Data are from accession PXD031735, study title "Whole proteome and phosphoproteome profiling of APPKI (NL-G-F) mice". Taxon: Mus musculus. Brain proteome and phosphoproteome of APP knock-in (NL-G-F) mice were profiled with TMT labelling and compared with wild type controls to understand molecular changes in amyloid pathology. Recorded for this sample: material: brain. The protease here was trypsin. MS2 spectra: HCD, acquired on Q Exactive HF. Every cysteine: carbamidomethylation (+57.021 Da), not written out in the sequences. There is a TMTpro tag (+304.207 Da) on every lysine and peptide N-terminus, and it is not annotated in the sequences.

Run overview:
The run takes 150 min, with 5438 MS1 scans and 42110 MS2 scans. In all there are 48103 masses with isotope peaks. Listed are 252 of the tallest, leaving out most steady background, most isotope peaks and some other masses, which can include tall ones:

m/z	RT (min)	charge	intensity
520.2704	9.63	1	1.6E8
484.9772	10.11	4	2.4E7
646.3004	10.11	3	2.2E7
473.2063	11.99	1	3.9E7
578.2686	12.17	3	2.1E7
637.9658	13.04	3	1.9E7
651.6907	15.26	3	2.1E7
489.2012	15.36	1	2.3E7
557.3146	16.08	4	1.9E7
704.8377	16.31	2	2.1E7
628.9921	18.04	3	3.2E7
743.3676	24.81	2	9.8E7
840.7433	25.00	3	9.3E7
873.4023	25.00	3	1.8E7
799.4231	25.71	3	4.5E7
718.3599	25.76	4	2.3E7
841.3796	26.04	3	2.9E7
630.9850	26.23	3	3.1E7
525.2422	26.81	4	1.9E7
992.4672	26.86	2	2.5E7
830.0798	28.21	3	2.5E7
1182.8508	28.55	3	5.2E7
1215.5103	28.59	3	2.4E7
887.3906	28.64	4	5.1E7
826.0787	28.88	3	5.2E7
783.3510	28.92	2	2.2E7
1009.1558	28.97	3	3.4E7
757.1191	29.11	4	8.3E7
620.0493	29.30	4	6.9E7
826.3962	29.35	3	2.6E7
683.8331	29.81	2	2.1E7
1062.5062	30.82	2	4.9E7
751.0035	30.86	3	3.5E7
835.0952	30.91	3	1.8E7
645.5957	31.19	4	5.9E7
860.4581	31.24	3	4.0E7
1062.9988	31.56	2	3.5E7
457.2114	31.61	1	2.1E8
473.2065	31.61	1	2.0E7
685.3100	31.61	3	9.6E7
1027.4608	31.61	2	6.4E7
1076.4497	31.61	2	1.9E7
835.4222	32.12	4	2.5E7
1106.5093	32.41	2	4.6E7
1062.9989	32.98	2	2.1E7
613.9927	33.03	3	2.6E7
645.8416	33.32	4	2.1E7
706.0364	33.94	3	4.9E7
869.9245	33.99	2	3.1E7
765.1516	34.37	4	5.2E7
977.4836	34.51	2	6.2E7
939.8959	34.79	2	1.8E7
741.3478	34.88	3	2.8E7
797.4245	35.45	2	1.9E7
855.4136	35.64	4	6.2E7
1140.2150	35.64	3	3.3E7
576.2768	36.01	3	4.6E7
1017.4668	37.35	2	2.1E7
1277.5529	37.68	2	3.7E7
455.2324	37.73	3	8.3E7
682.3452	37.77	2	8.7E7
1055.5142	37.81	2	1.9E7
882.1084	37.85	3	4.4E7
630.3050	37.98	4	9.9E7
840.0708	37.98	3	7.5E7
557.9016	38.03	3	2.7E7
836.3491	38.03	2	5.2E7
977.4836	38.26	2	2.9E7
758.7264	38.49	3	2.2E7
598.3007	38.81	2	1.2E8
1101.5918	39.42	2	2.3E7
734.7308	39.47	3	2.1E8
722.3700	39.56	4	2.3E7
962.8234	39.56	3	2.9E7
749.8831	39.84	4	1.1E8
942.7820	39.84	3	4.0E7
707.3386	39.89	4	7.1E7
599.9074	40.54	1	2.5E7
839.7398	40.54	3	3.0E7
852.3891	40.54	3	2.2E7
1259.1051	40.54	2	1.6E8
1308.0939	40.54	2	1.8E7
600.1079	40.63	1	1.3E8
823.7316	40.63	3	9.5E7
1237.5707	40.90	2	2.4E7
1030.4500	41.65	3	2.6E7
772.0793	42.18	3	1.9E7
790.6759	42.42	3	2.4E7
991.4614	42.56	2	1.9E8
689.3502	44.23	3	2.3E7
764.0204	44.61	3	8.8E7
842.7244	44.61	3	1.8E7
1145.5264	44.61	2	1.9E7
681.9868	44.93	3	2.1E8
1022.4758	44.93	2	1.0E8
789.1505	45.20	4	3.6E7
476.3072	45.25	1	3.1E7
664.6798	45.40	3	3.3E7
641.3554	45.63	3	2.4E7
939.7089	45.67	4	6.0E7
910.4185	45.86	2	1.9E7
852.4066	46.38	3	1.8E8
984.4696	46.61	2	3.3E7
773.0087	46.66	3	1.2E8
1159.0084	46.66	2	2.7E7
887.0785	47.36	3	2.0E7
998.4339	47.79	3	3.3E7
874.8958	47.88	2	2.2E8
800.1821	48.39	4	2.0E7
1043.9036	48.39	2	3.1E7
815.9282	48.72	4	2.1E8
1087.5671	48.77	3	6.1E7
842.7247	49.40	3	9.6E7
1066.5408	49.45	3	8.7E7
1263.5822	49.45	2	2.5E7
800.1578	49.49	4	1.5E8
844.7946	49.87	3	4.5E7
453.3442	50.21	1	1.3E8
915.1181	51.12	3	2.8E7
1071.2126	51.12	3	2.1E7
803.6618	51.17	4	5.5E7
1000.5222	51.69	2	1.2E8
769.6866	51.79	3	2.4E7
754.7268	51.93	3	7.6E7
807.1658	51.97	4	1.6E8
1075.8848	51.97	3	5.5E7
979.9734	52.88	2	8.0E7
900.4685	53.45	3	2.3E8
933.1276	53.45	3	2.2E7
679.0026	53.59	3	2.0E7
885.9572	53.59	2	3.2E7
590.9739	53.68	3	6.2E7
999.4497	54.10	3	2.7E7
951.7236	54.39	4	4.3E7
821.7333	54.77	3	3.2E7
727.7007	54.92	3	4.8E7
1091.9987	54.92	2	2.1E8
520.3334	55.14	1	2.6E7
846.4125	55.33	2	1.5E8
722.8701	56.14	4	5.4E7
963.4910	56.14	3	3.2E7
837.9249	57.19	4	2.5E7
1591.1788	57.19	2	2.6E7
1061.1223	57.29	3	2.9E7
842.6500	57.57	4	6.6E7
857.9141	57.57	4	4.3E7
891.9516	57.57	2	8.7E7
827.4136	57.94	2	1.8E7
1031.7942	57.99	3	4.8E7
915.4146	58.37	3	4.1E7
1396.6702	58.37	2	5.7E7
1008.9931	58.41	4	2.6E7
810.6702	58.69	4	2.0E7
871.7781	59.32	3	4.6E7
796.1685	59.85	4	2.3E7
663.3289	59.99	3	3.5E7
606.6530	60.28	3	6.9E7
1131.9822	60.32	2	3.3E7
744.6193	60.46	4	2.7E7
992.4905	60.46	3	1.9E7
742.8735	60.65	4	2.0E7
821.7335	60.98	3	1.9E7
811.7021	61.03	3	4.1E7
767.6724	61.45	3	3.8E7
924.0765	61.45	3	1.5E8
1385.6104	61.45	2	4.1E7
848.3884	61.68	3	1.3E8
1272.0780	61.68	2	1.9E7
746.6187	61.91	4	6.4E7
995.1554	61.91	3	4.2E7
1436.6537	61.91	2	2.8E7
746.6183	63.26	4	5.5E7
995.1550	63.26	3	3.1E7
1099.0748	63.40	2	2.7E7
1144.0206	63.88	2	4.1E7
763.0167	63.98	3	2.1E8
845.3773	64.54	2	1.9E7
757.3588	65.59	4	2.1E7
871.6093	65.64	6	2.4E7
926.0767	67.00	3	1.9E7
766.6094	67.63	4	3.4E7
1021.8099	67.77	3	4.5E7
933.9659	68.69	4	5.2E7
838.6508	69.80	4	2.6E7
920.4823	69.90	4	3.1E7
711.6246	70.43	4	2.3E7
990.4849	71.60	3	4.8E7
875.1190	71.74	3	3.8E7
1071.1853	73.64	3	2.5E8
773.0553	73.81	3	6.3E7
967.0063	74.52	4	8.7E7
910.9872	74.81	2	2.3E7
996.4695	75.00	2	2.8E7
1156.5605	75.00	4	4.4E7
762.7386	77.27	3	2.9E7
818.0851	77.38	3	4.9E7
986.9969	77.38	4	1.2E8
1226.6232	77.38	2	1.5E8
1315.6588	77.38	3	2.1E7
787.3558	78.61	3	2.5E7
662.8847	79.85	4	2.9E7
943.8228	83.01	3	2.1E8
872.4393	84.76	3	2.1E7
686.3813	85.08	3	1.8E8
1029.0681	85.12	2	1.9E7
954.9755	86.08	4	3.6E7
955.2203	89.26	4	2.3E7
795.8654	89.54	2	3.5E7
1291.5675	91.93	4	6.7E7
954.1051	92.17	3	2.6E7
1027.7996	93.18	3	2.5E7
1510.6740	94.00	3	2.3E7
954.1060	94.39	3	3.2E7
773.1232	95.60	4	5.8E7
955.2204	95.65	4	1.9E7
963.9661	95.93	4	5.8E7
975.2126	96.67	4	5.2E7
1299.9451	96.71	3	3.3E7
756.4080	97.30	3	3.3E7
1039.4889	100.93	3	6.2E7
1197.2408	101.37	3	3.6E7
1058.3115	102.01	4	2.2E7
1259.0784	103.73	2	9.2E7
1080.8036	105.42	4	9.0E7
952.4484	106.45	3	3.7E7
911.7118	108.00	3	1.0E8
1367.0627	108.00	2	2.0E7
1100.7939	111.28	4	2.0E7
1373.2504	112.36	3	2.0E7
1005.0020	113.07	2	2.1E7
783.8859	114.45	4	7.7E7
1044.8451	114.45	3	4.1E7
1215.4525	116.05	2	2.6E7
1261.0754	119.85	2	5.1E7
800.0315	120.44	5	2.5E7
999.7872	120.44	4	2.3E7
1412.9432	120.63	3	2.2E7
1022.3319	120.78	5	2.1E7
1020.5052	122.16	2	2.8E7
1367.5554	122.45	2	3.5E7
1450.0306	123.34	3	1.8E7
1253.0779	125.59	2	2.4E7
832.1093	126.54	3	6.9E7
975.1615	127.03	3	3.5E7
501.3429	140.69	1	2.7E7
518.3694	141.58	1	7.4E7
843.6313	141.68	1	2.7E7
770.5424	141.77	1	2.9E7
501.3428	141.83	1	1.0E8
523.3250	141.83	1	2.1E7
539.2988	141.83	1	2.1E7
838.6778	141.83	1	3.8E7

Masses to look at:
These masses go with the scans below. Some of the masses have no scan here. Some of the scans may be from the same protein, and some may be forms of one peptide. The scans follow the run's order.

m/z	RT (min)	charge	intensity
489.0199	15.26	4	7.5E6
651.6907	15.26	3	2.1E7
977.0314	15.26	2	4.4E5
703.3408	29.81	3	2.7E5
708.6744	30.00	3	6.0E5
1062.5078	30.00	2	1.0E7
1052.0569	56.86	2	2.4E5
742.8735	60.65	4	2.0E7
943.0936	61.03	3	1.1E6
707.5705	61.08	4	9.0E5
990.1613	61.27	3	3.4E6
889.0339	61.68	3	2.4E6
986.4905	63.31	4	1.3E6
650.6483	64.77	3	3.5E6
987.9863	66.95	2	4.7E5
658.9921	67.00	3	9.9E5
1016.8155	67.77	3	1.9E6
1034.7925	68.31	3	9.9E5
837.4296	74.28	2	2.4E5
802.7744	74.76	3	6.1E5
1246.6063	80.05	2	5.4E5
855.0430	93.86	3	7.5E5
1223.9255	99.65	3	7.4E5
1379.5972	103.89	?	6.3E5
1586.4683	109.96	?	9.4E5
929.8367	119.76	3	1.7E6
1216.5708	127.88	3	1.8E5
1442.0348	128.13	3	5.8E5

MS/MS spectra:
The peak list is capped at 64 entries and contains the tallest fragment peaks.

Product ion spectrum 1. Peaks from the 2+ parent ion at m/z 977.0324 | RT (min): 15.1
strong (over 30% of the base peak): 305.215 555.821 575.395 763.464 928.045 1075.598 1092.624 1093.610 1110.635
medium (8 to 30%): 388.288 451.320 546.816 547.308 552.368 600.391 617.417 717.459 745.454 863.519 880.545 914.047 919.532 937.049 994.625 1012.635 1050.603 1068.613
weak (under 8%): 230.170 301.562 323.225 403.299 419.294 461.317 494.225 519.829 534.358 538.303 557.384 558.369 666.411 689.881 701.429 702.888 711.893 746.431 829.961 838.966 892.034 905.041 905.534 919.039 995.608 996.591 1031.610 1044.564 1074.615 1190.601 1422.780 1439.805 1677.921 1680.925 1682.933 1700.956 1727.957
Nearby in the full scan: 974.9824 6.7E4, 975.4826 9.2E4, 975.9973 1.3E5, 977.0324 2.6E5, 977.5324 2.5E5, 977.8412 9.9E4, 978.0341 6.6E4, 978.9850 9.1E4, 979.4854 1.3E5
Call: RRPPS[Phospho]PDPNTK
Chance of being right: 99%
Peak annotations: 305.22: cleaved tag, 451.32: y1, 461.32: b1, 534.36: y2-H2O, 546.82: b7-H3PO4++, 552.37: y2, 600.39: b2-NH3, 617.42: b2, 666.41: y3, 702.89: b10-H3PO4++, 745.45: y4-H2O, 746.43: y4-NH3, 763.46: y4, 880.55: b5-H3PO4, 928.05: p-H3PO4++, 1044.56: y7-H3PO4, 1092.62: b7-H3PO4, 1190.60: b7

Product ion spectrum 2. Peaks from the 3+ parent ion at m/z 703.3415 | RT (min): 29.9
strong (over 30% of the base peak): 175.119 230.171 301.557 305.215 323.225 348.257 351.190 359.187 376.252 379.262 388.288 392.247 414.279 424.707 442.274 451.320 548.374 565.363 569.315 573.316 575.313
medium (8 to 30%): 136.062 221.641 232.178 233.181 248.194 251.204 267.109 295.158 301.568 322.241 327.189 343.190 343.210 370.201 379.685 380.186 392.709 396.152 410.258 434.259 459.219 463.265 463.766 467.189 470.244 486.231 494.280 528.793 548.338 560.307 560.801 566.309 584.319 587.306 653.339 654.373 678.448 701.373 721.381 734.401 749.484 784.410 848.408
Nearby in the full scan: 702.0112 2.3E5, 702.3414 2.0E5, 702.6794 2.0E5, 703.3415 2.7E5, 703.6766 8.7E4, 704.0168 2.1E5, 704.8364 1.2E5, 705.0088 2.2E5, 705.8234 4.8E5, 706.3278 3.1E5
Call: HMQM[Oxidation]S[Phospho]SQEALNK
Chance of being right: 80%
Not ruled out: HMQM[Oxidation]SS[Phospho]QEALNK (15%)
These differ only in where the modification sits.
Peak annotations under the best match: 221.64: b1++, 305.22: cleaved tag, 351.19: b3++, 414.28: a1, 424.71: b4++, 442.27: b1, 451.32: y1, 459.22: b5-H3PO4++, 548.34: y2-NH3, 565.36: y2, 573.32: b2, 678.45: y3, 701.37: b3, 749.48: y4, 784.41: b4-CH4SO, 848.41: b4

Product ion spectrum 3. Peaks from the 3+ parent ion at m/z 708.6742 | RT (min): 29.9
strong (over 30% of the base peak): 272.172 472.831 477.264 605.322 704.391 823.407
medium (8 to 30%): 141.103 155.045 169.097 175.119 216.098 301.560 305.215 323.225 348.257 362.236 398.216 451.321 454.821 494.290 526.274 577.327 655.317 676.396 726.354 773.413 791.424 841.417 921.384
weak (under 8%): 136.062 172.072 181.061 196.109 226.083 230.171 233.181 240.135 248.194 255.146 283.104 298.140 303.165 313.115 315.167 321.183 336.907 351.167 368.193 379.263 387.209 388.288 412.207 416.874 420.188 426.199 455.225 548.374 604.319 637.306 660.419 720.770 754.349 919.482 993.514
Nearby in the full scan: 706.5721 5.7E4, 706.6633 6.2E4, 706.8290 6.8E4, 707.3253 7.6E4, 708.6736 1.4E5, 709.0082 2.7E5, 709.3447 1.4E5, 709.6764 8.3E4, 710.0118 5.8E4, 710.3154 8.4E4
Call: GDQVSQNGLPAEQGS[Phospho]PR
Chance of being right: 99%
Peak annotations: 141.10: internal PA-CO, 169.10: internal PA, 172.07: internal NG, 175.12: y1, 216.10: internal SQ, 255.15: y2-NH3, 272.17: y2, 298.14: internal PAE, 305.22: cleaved tag, 315.17: internal QVS, 362.24: b1, 398.22: y4-H3PO4, 412.21: y8-H3PO4++, 426.20: internal PAEQ, 477.26: b2, 526.27: y5-H3PO4, 577.33: a3, 605.32: b3, 655.32: y6-H3PO4, 676.40: a4, 704.39: b4, 726.35: y7-H3PO4, 773.41: b5-H2O, 791.42: b5, 823.41: y8-H3PO4, 919.48: b6, 921.38: y8, 993.51: y10-H3PO4

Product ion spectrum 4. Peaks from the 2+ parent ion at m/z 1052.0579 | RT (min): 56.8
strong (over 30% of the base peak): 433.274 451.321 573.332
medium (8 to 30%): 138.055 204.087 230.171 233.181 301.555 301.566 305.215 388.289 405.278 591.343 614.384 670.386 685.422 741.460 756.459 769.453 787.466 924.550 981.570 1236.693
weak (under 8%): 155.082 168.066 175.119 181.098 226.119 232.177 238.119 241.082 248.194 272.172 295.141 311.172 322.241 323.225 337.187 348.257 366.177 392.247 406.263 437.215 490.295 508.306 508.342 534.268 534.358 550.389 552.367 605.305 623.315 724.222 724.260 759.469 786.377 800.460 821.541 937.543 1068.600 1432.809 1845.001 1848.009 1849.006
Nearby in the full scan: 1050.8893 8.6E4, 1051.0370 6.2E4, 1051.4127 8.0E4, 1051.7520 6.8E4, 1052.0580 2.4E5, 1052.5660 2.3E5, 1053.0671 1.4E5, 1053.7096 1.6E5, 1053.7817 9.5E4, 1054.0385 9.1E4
Call: QGT[Phospho]PVPASGPAAAYK
Chance of being right: 99%
Peak annotations: 155.08: internal GP, 226.12: internal GPA, 305.22: cleaved tag, 311.17: internal PAAA, 405.28: a1, 433.27: b1, 451.32: y1, 490.30: b2, 573.33: b3-H3PO4, 614.38: y2, 670.39: b4-H3PO4, 685.42: y3, 756.46: y4, 769.45: b5-H3PO4, 924.55: y6, 937.54: b7-H3PO4, 981.57: y7, 1068.60: y8, 1236.69: y10, 1432.81: y12

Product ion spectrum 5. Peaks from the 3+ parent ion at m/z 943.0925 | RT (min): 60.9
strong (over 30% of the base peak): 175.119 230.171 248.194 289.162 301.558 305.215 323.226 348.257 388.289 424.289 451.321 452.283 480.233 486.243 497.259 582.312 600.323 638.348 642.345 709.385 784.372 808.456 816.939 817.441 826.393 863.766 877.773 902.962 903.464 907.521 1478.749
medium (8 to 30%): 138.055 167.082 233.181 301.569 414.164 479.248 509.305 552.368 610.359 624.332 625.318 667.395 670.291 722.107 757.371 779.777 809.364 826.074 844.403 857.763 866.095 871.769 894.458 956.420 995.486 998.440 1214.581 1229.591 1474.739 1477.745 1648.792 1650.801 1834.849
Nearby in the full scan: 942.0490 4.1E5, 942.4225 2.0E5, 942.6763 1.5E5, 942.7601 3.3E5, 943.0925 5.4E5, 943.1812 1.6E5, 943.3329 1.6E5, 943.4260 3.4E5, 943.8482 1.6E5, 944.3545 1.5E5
Call: FGEAVVVGRPGSGDGDS[Phospho]DQS[Phospho]RNR via the M+1 peak
Chance of being right: 90%
Not ruled out: FGEAVVVGRPGS[Phospho]GDGDSDQS[Phospho]RNR via the M+1 peak (5%)
These differ only in where the modification sits.
Peak annotations under the best match: 175.12: y1, 289.16: y2, 305.22: cleaved tag, 414.16: internal PGSGD, 424.29: a1, 452.28: b1, 509.31: b2, 610.36: b9++, 638.35: b3, 642.35: y5-H3PO4, 709.39: b4, 757.37: y6-H3PO4, 808.46: b5, 816.94: b14++, 817.44: b14++ iso1, 902.96: b16++, 903.46: b16++ iso1, 907.52: b6

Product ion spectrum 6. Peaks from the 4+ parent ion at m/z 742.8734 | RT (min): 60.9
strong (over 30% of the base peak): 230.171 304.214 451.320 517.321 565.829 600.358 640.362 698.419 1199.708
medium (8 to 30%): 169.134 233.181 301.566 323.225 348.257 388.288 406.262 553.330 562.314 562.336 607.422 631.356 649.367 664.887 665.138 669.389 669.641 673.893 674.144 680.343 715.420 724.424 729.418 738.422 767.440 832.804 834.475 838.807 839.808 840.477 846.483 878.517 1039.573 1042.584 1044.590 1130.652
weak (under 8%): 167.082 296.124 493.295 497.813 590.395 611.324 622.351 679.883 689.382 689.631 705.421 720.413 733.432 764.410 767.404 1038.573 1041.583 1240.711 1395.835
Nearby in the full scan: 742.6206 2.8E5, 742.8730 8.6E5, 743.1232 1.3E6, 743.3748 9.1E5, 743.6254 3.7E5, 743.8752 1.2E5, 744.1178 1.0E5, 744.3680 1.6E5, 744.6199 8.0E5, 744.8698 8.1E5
Call: TSS[Phospho]KESS[Phospho]PVPS[Phospho]PTLDRK
Chance of being right: 80%
Not ruled out: TSS[Phospho]KES[Phospho]SPVPS[Phospho]PTLDRK (10%); TS[Phospho]SKESS[Phospho]PVPS[Phospho]PTLDRK (5%)
These differ only in where the modification sits.
Peak annotations under the best match: 304.21: y2++, 406.26: b1, 451.32: y1, 493.30: b2, 497.81: b4-H3PO4++, 517.32: y6++, 562.31: b3-H3PO4, 562.34: b5-H3PO4++, 590.40: y2-NH3, 600.36: y8-H3PO4++, 607.42: y2, 611.32: b5++, 698.42: y10-H3PO4++, 705.42: y3-NH3, 1199.71: y8-H3PO4, 1395.84: y10-H3PO4

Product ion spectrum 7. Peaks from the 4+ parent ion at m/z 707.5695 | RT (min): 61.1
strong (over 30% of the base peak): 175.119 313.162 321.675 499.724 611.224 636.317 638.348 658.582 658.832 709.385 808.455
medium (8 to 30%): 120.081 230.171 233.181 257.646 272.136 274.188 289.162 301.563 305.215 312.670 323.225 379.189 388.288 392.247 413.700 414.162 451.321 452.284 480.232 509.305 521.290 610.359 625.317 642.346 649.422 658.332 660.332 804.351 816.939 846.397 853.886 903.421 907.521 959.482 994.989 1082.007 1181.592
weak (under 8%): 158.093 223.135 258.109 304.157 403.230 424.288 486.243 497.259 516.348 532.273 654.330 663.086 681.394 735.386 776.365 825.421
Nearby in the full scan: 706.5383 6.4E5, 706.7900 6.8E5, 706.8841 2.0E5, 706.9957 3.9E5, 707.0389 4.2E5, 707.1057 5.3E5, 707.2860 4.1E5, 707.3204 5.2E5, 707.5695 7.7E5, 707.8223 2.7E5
Call: FGEAVVVGRPGSGDGDS[Phospho]DQS[Phospho]RNR via the M+1 peak
Chance of being right: 95%
Peak annotations: 120.08: immonium F, 158.09: y1-NH3, 175.12: y1, 223.14: y3++, 257.65: y4-H3PO4++, 258.11: internal GEA, 272.14: y2-NH3, 289.16: y2, 305.22: cleaved tag, 321.68: y5-H3PO4++, 379.19: y6-H3PO4++, 414.16: internal PGSGD, 424.29: a1, 452.28: b1, 509.31: b2, 610.36: b9++, 638.35: b3, 642.35: y5-H3PO4, 681.39: a4, 709.39: b4, 808.46: b5, 816.94: b14++, 907.52: b6, 994.99: b18-H3PO4++

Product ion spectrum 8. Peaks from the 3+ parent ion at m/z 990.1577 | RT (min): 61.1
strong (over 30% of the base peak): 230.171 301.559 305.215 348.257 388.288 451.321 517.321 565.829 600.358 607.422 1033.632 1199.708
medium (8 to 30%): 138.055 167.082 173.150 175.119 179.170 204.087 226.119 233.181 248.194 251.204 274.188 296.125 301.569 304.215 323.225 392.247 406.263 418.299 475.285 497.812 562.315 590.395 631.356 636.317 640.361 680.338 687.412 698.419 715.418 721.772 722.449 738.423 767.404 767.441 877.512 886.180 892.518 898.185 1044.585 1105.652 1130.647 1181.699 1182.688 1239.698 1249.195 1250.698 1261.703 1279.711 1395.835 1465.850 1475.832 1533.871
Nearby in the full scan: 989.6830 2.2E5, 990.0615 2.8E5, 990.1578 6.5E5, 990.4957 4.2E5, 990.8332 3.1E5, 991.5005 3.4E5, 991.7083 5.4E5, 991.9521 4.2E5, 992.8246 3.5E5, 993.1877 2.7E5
Call: TS[Phospho]SKESS[Phospho]PVPS[Phospho]PTLDRK
Chance of being right: 60%
Not ruled out: TSS[Phospho]KESS[Phospho]PVPS[Phospho]PTLDRK (25%); TS[Phospho]SKES[Phospho]SPVPS[Phospho]PTLDRK (10%)
These differ only in where the modification sits.
Peak annotations under the best match: 304.22: y2++, 305.22: cleaved tag, 406.26: b1, 451.32: y1, 475.29: b2-H3PO4, 497.81: b4-H3PO4++, 517.32: y6++, 562.32: b3-H3PO4, 590.40: y2-NH3, 600.36: y8-H3PO4++, 607.42: y2, 698.42: y10-H3PO4++, 722.45: y3, 1033.63: y6, 1199.71: y8-H3PO4, 1395.84: y10-H3PO4

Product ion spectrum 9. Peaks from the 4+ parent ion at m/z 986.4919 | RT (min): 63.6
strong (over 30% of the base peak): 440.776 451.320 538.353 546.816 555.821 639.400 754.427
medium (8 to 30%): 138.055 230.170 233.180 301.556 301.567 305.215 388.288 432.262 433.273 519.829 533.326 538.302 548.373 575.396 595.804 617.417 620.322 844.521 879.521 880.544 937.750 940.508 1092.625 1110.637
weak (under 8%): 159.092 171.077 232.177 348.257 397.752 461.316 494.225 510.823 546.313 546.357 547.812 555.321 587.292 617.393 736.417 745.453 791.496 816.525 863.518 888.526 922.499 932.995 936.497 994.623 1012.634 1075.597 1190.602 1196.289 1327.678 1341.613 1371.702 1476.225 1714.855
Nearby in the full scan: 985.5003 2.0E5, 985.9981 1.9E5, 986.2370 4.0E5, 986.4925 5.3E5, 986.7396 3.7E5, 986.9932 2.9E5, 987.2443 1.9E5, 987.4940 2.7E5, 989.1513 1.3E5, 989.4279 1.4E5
Call: RRPPS[Phospho]PDPNTKVS[Phospho]EEAESQQWDTSK via the M+1 peak
Chance of being right: 35%
Not ruled out: RRPPS[Phospho]PDPNT[Phospho]KVSEEAESQQWDTSK via the M+1 peak (30%); RRPPS[Phospho]PDPNTKVSEEAES[Phospho]QQWDTSK via the M+1 peak (20%)
These differ only in where the modification sits.
Peak annotations under the best match: 159.09: immonium W, 305.22: cleaved tag, 397.75: b4-NH3++, 440.78: b5-H3PO4++, 451.32: y1, 461.32: b1, 538.35: y2, 546.82: b7-H3PO4++, 587.29: b7-NH3++, 595.80: b7++, 617.42: b2, 639.40: y3, 736.42: y4-H2O, 745.45: internal PNTK, 754.43: y4, 844.52: internal PNTKV, 880.54: b5-H3PO4, 922.50: y5-H2O, 940.51: y5, 1092.63: b7-H3PO4, 1190.60: b7, 1327.68: y18-H3PO4++

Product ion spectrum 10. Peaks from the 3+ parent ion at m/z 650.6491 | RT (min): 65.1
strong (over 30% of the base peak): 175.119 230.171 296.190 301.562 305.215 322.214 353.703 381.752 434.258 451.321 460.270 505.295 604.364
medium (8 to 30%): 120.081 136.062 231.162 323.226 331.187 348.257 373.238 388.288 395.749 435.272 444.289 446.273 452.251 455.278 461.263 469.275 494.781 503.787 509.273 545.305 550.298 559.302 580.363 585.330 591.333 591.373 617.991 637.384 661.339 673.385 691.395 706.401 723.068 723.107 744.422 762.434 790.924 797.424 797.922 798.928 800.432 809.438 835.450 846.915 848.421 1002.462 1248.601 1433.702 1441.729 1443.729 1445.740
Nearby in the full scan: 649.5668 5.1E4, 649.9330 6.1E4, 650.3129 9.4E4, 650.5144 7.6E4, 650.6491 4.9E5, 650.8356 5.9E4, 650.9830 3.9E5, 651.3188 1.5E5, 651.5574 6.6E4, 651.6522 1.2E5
Call: EAVSAAS[Phospho]EDDIFRR
Chance of being right: 99%
Peak annotations: 120.08: immonium F, 175.12: y1, 296.19: y4++, 305.22: cleaved tag, 353.70: y5++, 434.26: b1, 461.26: y3-NH3, 505.30: b2, 591.37: y4, 604.36: b3, 617.99: p-H3PO4+++, 673.39: b4-H2O, 691.40: b4, 706.40: y5, 744.42: b5-H2O, 762.43: b5, 1248.60: y11-H3PO4

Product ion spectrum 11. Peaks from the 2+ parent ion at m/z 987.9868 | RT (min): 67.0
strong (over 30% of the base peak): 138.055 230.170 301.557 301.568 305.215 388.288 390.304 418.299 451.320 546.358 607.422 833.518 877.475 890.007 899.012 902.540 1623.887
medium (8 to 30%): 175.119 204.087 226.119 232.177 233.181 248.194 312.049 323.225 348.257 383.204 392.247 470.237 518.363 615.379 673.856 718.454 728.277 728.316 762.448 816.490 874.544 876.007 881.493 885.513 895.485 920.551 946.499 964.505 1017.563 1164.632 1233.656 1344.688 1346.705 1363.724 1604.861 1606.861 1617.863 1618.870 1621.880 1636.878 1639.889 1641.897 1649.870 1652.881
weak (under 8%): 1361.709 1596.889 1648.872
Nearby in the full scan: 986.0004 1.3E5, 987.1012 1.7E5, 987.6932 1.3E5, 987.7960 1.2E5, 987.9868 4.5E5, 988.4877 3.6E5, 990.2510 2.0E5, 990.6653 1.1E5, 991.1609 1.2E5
Call: LQS[Phospho]FDS[Phospho]PERK
Chance of being right: 99%
Peak annotations: 305.22: cleaved tag, 383.20: internal PER, 390.30: a1, 418.30: b1, 451.32: y1, 518.36: a2, 546.36: b2, 607.42: y2, 615.38: b3-H3PO4, 718.45: y3-H2O, 762.45: b4-H3PO4, 816.49: y4-NH3, 833.52: y4, 877.48: b5-H3PO4, 902.54: y5-H3PO4, 1017.56: y6-H3PO4, 1164.63: y7-H3PO4

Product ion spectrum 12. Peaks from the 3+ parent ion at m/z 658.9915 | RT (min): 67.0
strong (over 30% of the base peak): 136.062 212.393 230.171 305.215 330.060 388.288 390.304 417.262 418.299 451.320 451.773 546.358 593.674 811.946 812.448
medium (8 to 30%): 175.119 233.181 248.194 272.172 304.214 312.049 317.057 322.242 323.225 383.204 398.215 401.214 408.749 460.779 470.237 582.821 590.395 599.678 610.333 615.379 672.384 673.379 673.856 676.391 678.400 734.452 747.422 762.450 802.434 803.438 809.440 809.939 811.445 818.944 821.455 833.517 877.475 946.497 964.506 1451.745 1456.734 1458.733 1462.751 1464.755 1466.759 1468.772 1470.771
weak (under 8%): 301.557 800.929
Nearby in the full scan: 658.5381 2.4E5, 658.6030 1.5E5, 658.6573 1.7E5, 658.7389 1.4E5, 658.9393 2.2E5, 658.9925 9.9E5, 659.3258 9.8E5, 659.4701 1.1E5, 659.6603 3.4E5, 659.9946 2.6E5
Same neutral mass as scan 11, in a different charge state and at about the same time. Shared peaks include that scan's b1, b2, y1 and y4.
Call: LQS[Phospho]FDS[Phospho]PERK
Chance of being right: 99%
Peak annotations: 304.21: y2++, 305.22: cleaved tag, 383.20: internal PER, 390.30: a1, 408.75: y4-NH3++, 417.26: y4++, 418.30: b1, 451.32: y1, 451.77: y5-H3PO4++, 546.36: b2, 582.82: y7-H3PO4++, 590.40: y2-NH3, 615.38: b3-H3PO4, 762.45: b4-H3PO4, 833.52: y4, 877.48: b5-H3PO4

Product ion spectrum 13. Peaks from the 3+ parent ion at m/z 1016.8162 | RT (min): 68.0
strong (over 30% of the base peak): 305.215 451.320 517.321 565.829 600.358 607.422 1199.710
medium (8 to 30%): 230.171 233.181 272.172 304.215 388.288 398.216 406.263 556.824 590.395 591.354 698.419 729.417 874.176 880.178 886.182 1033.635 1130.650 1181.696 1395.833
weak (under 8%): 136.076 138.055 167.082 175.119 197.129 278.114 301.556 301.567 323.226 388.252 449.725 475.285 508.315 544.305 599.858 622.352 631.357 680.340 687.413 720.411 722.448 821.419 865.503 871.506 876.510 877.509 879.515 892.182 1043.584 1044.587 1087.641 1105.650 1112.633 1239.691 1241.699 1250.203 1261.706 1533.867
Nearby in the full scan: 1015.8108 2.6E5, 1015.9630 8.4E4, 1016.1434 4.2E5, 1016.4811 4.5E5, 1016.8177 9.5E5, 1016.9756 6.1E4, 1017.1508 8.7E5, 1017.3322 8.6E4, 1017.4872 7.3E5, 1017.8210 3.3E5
Call: TS[Phospho]S[Phospho]KESS[Phospho]PVPS[Phospho]PTLDRK
Chance of being right: 35%
Not ruled out: TS[Phospho]SKES[Phospho]S[Phospho]PVPS[Phospho]PTLDRK (25%); TSS[Phospho]KES[Phospho]S[Phospho]PVPS[Phospho]PTLDRK (15%); TS[Phospho]S[Phospho]KES[Phospho]SPVPS[Phospho]PTLDRK (5%); something else (20%)
These differ only in where the modification sits.
Peak annotations under the best match: 197.13: internal PV, 304.22: y2++, 305.22: cleaved tag, 406.26: b1, 451.32: y1, 475.29: b2-H3PO4, 508.32: y6-H2O++, 517.32: y6++, 590.40: y2-NH3, 600.36: y8-H3PO4++, 607.42: y2, 698.42: y10-H3PO4++, 722.45: y3, 1033.64: y6, 1199.71: y8-H3PO4, 1395.83: y10-H3PO4

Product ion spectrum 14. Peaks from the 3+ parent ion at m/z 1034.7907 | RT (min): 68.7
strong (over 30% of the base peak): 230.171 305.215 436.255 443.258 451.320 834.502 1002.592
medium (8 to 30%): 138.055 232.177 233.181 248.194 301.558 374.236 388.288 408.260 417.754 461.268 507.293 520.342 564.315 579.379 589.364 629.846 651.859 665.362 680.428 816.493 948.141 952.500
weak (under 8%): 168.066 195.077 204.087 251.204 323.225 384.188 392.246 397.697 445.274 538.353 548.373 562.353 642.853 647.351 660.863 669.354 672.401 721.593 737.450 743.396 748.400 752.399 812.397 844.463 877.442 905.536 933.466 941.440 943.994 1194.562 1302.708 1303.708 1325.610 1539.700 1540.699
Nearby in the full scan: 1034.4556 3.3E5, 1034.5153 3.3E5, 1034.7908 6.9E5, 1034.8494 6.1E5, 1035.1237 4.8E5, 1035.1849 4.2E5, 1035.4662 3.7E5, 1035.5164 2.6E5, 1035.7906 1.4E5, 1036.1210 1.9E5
Call: MAGTM[Oxidation]ETSEMVN[Deamidated]GAAEQRT[Phospho]S[Phospho]SK via the M+1 peak
Chance of being right: 35%
Not ruled out: MAGTM[Oxidation]ETS[Phospho]EMVNGAAEQRTS[Phospho]SK via the M+2 peak (10%); MAGTM[Oxidation]ET[Phospho]SEMVNGAAEQRTS[Phospho]SK via the M+2 peak (10%); MAGTM[Oxidation]ETS[Phospho]EMVNGAAEQRT[Phospho]SSK via the M+2 peak (5%); something else (40%)
Peak annotations under the best match: 305.22: cleaved tag, 408.26: a1, 436.26: b1, 451.32: y1, 507.29: b2, 520.34: y2-H2O, 538.35: y2, 564.32: b3, 647.35: b4-H2O, 665.36: b4, 748.40: b5-CH4SO, 812.40: b5, 877.44: b6-CH4SO, 941.44: b6, 1194.56: b9-CH4SO, 1325.61: b10-CH4SO, 1539.70: b12-CH4SO, 1540.70: b12-CH4SO iso1

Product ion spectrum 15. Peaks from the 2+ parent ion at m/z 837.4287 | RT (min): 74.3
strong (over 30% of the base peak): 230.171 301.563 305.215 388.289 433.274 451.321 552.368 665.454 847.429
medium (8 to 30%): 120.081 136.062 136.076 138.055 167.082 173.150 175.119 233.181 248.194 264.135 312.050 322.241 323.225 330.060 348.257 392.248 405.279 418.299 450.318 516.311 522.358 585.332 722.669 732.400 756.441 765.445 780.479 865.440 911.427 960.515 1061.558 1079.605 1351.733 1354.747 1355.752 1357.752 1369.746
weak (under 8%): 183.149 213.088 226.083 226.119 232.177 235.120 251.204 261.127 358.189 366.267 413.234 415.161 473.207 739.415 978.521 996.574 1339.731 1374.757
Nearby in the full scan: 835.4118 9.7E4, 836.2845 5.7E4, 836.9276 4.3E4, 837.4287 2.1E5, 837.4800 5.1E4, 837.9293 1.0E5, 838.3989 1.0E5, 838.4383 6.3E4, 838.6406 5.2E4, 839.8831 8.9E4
Call: QM[Oxidation]S[Phospho]FDLTK
Chance of being right: 99%
Peak annotations: 120.08: immonium F, 305.22: cleaved tag, 405.28: a1, 433.27: b1, 451.32: y1, 516.31: b2-CH4SO, 552.37: y2, 665.45: y3, 780.48: y4, 911.43: b5-H3PO4, 996.57: y6-H3PO4

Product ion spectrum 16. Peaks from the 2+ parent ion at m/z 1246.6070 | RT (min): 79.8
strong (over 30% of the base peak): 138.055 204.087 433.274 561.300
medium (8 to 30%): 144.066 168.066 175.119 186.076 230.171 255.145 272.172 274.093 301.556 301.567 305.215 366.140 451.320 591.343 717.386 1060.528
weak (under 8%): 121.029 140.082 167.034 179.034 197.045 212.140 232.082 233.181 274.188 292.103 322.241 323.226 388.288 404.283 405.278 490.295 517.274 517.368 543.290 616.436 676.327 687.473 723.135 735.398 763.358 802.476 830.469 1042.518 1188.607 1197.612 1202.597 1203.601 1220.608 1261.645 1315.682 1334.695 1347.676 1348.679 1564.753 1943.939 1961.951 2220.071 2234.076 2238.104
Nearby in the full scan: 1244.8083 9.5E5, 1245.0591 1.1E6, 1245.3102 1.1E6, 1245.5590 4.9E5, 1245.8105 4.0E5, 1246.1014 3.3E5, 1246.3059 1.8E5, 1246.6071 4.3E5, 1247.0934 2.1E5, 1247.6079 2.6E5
Call: QGTGSLS[Phospho]ESSIPSISDTSTPR via the M+1 peak
Chance of being right: 75%
Not ruled out: QGTGS[Phospho]LSESSIPSISDTSTPR via the M+1 peak (15%)
These differ only in where the modification sits.
Peak annotations under the best match: 175.12: y1, 255.15: y2-NH3, 272.17: y2, 305.22: cleaved tag, 405.28: a1, 433.27: b1, 490.30: b2, 543.29: y5-H2O, 561.30: y5, 591.34: b3, 676.33: y6, 717.39: b5-H2O, 735.40: b5, 763.36: y7, 830.47: b6-H2O, 1042.52: y10-H2O, 1060.53: y10, 1220.61: b10-H3PO4, 1347.68: y13, 1348.68: y13 iso1

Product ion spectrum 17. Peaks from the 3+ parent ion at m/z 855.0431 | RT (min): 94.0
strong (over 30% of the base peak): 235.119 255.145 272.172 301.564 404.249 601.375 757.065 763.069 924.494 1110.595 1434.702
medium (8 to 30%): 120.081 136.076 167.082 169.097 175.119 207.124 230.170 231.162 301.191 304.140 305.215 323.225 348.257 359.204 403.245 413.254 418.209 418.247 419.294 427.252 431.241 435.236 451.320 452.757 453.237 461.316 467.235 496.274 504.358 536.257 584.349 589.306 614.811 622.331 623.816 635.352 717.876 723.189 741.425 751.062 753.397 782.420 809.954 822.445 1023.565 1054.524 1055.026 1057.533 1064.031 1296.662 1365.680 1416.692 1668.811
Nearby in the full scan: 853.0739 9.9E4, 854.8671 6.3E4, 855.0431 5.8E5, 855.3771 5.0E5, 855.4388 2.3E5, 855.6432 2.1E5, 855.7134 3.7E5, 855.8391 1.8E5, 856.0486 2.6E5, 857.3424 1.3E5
Call: RAS[Phospho]PHS[Phospho]S[Phospho]GESVAAFSLYPR
Chance of being right: 98%
Peak annotations: 120.08: immonium F, 136.08: immonium Y, 175.12: y1, 231.16: b1++, 255.15: y2-NH3, 272.17: y2, 301.19: b3-H3PO4++, 305.22: cleaved tag, 418.21: y3-NH3, 418.25: b5-H3PO4++, 435.24: y3, 461.32: b1, 467.24: b5++, 504.36: a2, 601.38: b3-H3PO4, 635.35: y5, 782.42: y6, 924.49: y8, 1023.57: y9, 1110.60: y10, 1296.66: y12, 1365.68: y13-H3PO4

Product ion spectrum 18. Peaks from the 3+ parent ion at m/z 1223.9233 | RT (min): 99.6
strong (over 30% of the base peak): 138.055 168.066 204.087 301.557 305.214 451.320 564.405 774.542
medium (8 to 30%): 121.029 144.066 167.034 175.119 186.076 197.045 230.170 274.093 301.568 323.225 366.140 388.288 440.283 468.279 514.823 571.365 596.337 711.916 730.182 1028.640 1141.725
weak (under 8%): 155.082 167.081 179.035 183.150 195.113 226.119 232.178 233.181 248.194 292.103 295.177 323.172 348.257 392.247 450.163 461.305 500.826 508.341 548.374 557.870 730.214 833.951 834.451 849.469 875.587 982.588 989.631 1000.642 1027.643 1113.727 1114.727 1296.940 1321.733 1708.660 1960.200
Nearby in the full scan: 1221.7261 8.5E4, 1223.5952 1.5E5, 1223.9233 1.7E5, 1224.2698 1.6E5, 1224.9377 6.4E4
Call: YQKLPS[Phospho]DEDESGTEES[Phospho]DNTPLLK via the M+2 peak
Chance of being right: 50%
Not ruled out: YQKLPS[Phospho]DEDES[Phospho]GTEESDNTPLLK via the M+2 peak (25%); YQKLPS[Phospho]DEDESGT[Phospho]EESDNTPLLK via the M+2 peak (15%)
These differ only in where the modification sits.
Peak annotations under the best match: 305.21: cleaved tag, 440.28: a1, 451.32: y1, 468.28: b1, 514.82: b3++, 564.41: y2, 571.37: b4++, 596.34: b2, 711.92: b7-H3PO4++, 774.54: y4, 833.95: b9-H3PO4++, 834.45: b9-H3PO4++ iso1, 875.59: y5, 989.63: y6, 1000.64: a3, 1028.64: b3, 1113.73: a4, 1114.73: a4 iso1, 1141.73: b4

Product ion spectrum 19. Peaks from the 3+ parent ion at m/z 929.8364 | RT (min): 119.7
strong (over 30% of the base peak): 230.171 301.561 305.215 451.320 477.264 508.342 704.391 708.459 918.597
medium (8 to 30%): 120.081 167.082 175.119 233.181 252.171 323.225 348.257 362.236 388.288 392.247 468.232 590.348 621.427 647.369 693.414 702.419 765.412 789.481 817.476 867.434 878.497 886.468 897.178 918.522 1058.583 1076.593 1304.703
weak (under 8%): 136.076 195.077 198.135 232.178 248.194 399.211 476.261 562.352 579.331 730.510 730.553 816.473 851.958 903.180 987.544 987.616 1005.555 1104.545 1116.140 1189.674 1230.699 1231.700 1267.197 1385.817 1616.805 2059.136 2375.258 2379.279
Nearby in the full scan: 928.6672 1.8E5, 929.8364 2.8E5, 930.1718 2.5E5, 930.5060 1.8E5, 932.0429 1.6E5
Call: GDIGGLTSALDNQRS[Phospho]PLSLGK
Chance of being right: 99%
Peak annotations: 305.22: cleaved tag, 362.24: b1, 399.21: internal NQR, 451.32: y1, 477.26: b2, 508.34: y2, 562.35: a3, 590.35: b3, 621.43: y3, 647.37: b4, 693.41: y10-H3PO4++, 704.39: b5, 708.46: y4, 789.48: a6, 817.48: b6, 851.96: b14++, 886.47: b15-H3PO4++, 897.18: p-H3PO4+++, 918.52: b7, 918.60: y6, 987.54: b8-H2O, 987.62: y7-H3PO4, 1005.56: b8, 1058.58: b9-H2O, 1076.59: b9, 1189.67: b10, 1304.70: b11, 1385.82: y10-H3PO4

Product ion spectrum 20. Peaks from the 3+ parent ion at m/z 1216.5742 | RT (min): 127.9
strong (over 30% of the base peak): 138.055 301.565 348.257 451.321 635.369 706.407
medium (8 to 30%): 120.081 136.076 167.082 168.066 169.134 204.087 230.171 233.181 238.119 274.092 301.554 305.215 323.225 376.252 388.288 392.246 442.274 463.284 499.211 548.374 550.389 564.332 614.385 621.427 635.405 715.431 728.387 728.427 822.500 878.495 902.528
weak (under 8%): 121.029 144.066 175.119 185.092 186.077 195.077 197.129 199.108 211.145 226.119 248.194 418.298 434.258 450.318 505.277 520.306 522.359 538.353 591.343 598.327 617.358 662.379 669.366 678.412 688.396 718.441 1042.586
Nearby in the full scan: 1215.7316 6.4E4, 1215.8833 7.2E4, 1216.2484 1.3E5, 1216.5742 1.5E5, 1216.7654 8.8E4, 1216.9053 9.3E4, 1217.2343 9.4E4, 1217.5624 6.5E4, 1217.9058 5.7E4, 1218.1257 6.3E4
Call: HSSADNLANEM[Oxidation]TY[Phospho]ITETEDVFYTYK via the M+1 peak
Chance of being right: 15%
Not ruled out: HSSADNLANEM[Oxidation]T[Phospho]YITETEDVFYTYK via the M+1 peak (15%); HSSADNLANEM[Oxidation]TYIT[Phospho]ETEDVFYTYK via the M+1 peak (10%); HSSADNLANEM[Oxidation]TYITET[Phospho]EDVFYTYK via the M+1 peak (10%); something else (50%)
These differ only in where the modification sits.
Peak annotations under the best match: 120.08: immonium F, 136.08: immonium Y, 305.22: cleaved tag, 442.27: b1, 451.32: y1, 598.33: b3-H2O, 614.39: y2, 669.37: b4-H2O, 715.43: y3, 878.50: y4

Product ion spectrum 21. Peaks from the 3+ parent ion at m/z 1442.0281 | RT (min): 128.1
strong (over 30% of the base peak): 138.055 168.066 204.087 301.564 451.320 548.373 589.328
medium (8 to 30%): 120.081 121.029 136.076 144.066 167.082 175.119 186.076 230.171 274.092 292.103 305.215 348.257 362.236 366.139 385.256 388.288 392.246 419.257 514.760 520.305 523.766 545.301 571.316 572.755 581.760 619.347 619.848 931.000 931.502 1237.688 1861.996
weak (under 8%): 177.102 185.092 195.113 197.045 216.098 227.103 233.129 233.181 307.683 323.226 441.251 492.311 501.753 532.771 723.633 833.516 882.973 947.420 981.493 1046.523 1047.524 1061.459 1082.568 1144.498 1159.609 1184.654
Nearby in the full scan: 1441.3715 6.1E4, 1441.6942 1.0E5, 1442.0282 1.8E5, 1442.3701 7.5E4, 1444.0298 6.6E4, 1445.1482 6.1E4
Call: GGTS[Phospho]PYNTLIAESVGFNPSSPPVFNS[Phospho]PGSYREPK via the M+2 peak
Chance of being right: 75%
Not ruled out: GGTS[Phospho]PYNTLIAESVGFNPSS[Phospho]PPVFNSPGSYREPK via the M+2 peak (5%); something else (20%)
These differ only in where the modification sits.
Peak annotations under the best match: 120.08: immonium F, 136.08: immonium Y, 305.22: cleaved tag, 362.24: b1, 419.26: b2, 441.25: internal PPVF, 451.32: y1, 492.31: a3, 520.31: b3, 548.37: y2, 589.33: b4-H3PO4, 619.35: y8++, 619.85: y8++ iso1, 833.52: y4, 931.00: y14-H3PO4++, 931.50: y14-H3PO4++ iso1, 947.42: b6, 1061.46: b7, 1144.50: b8-H2O, 1237.69: y8

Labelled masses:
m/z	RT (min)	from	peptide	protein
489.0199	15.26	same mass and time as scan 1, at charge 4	RRPPS[Phospho]PDPNTK	Sptbn1
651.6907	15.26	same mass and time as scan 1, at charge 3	RRPPS[Phospho]PDPNTK	Sptbn1
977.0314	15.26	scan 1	RRPPS[Phospho]PDPNTK	Sptbn1
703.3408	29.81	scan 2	HMQM[Oxidation]S[Phospho]SQEALNK (site uncertain)	Cacna1e
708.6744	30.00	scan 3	GDQVSQNGLPAEQGS[Phospho]PR	Sptbn1
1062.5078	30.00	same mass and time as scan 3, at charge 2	GDQVSQNGLPAEQGS[Phospho]PR	Sptbn1
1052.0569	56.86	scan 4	QGT[Phospho]PVPASGPAAAYK	Cacna1e
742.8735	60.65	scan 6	TSS[Phospho]KESS[Phospho]PVPS[Phospho]PTLDRK (site uncertain)	Sptbn1
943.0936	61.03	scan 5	FGEAVVVGRPGSGDGDS[Phospho]DQS[Phospho]RNR via the M+1 peak (site uncertain)	Cacna1e
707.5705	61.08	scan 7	FGEAVVVGRPGSGDGDS[Phospho]DQS[Phospho]RNR via the M+1 peak	Cacna1e
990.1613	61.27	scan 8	TS[Phospho]SKESS[Phospho]PVPS[Phospho]PTLDRK (site uncertain)	Sptbn1
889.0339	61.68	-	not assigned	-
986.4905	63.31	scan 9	RRPPS[Phospho]PDPNTKVS[Phospho]EEAESQQWDTSK via the M+1 peak (site uncertain)	Sptbn1
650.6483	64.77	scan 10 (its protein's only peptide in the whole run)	EAVSAAS[Phospho]EDDIFRR	Cacna1c (rests on one peptide)
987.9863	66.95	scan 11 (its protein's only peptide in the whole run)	LQS[Phospho]FDS[Phospho]PERK	Rbm6 (rests on one peptide)
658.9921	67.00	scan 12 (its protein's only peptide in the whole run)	LQS[Phospho]FDS[Phospho]PERK	Rbm6 (rests on one peptide)
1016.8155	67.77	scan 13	TS[Phospho]S[Phospho]KESS[Phospho]PVPS[Phospho]PTLDRK (site uncertain)	Sptbn1
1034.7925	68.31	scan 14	MAGTM[Oxidation]ETSEMVN[Deamidated]GAAEQRT[Phospho]S[Phospho]SK via the M+1 peak (only a guess)	Sptbn1, if the peptide is right
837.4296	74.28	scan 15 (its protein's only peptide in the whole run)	QM[Oxidation]S[Phospho]FDLTK	Kidins220 (rests on one peptide)
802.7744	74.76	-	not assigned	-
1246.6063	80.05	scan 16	QGTGSLS[Phospho]ESSIPSISDTSTPR via the M+1 peak (site uncertain)	Cacna1e
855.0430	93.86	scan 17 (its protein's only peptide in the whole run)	RAS[Phospho]PHS[Phospho]S[Phospho]GESVAAFSLYPR	Hcn4 (rests on one peptide)
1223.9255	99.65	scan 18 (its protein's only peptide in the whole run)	YQKLPS[Phospho]DEDESGTEES[Phospho]DNTPLLK via the M+2 peak (site uncertain)	Kidins220 (rests on one peptide)
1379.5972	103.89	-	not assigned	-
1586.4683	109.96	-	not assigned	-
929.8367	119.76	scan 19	GDIGGLTSALDNQRS[Phospho]PLSLGK	Cacna1e
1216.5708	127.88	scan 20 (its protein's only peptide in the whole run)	HSSADNLANEM[Oxidation]TY[Phospho]ITETEDVFYTYK via the M+1 peak (only a guess)	Ptpn3, if the peptide is right (rests on one peptide)
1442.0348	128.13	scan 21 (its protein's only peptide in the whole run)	GGTS[Phospho]PYNTLIAESVGFNPSSPPVFNS[Phospho]PGSYREPK via the M+2 peak (uncertain)	Adgrl1, if the peptide is right (rests on one peptide)

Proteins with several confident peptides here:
- Scans 1, 3, 6, 8, 9 and 13: 4 peptides of Spectrin beta chain, non-erythrocytic 1 (Sptbn1, Q62261). These scans cover residues 2098-2139 and 2158-2174 of its 2363 residues. Scan 14 may belong here too.
- Scans 2, 4, 5, 7, 16 and 19: 5 peptides of Voltage-dependent R-type calcium channel subunit alpha-1E (Cacna1e, Q61290). These scans cover residues 4-41, 789-800, 859-879 and 2093-2113 of its 2272 residues.
- Scans 15 and 18: 2 peptides of Kinase D-interacting substrate of 220 kDa (Kidins220, E9Q9B7). These scans cover residues 916-923 and 1539-1561 of its 1793 residues.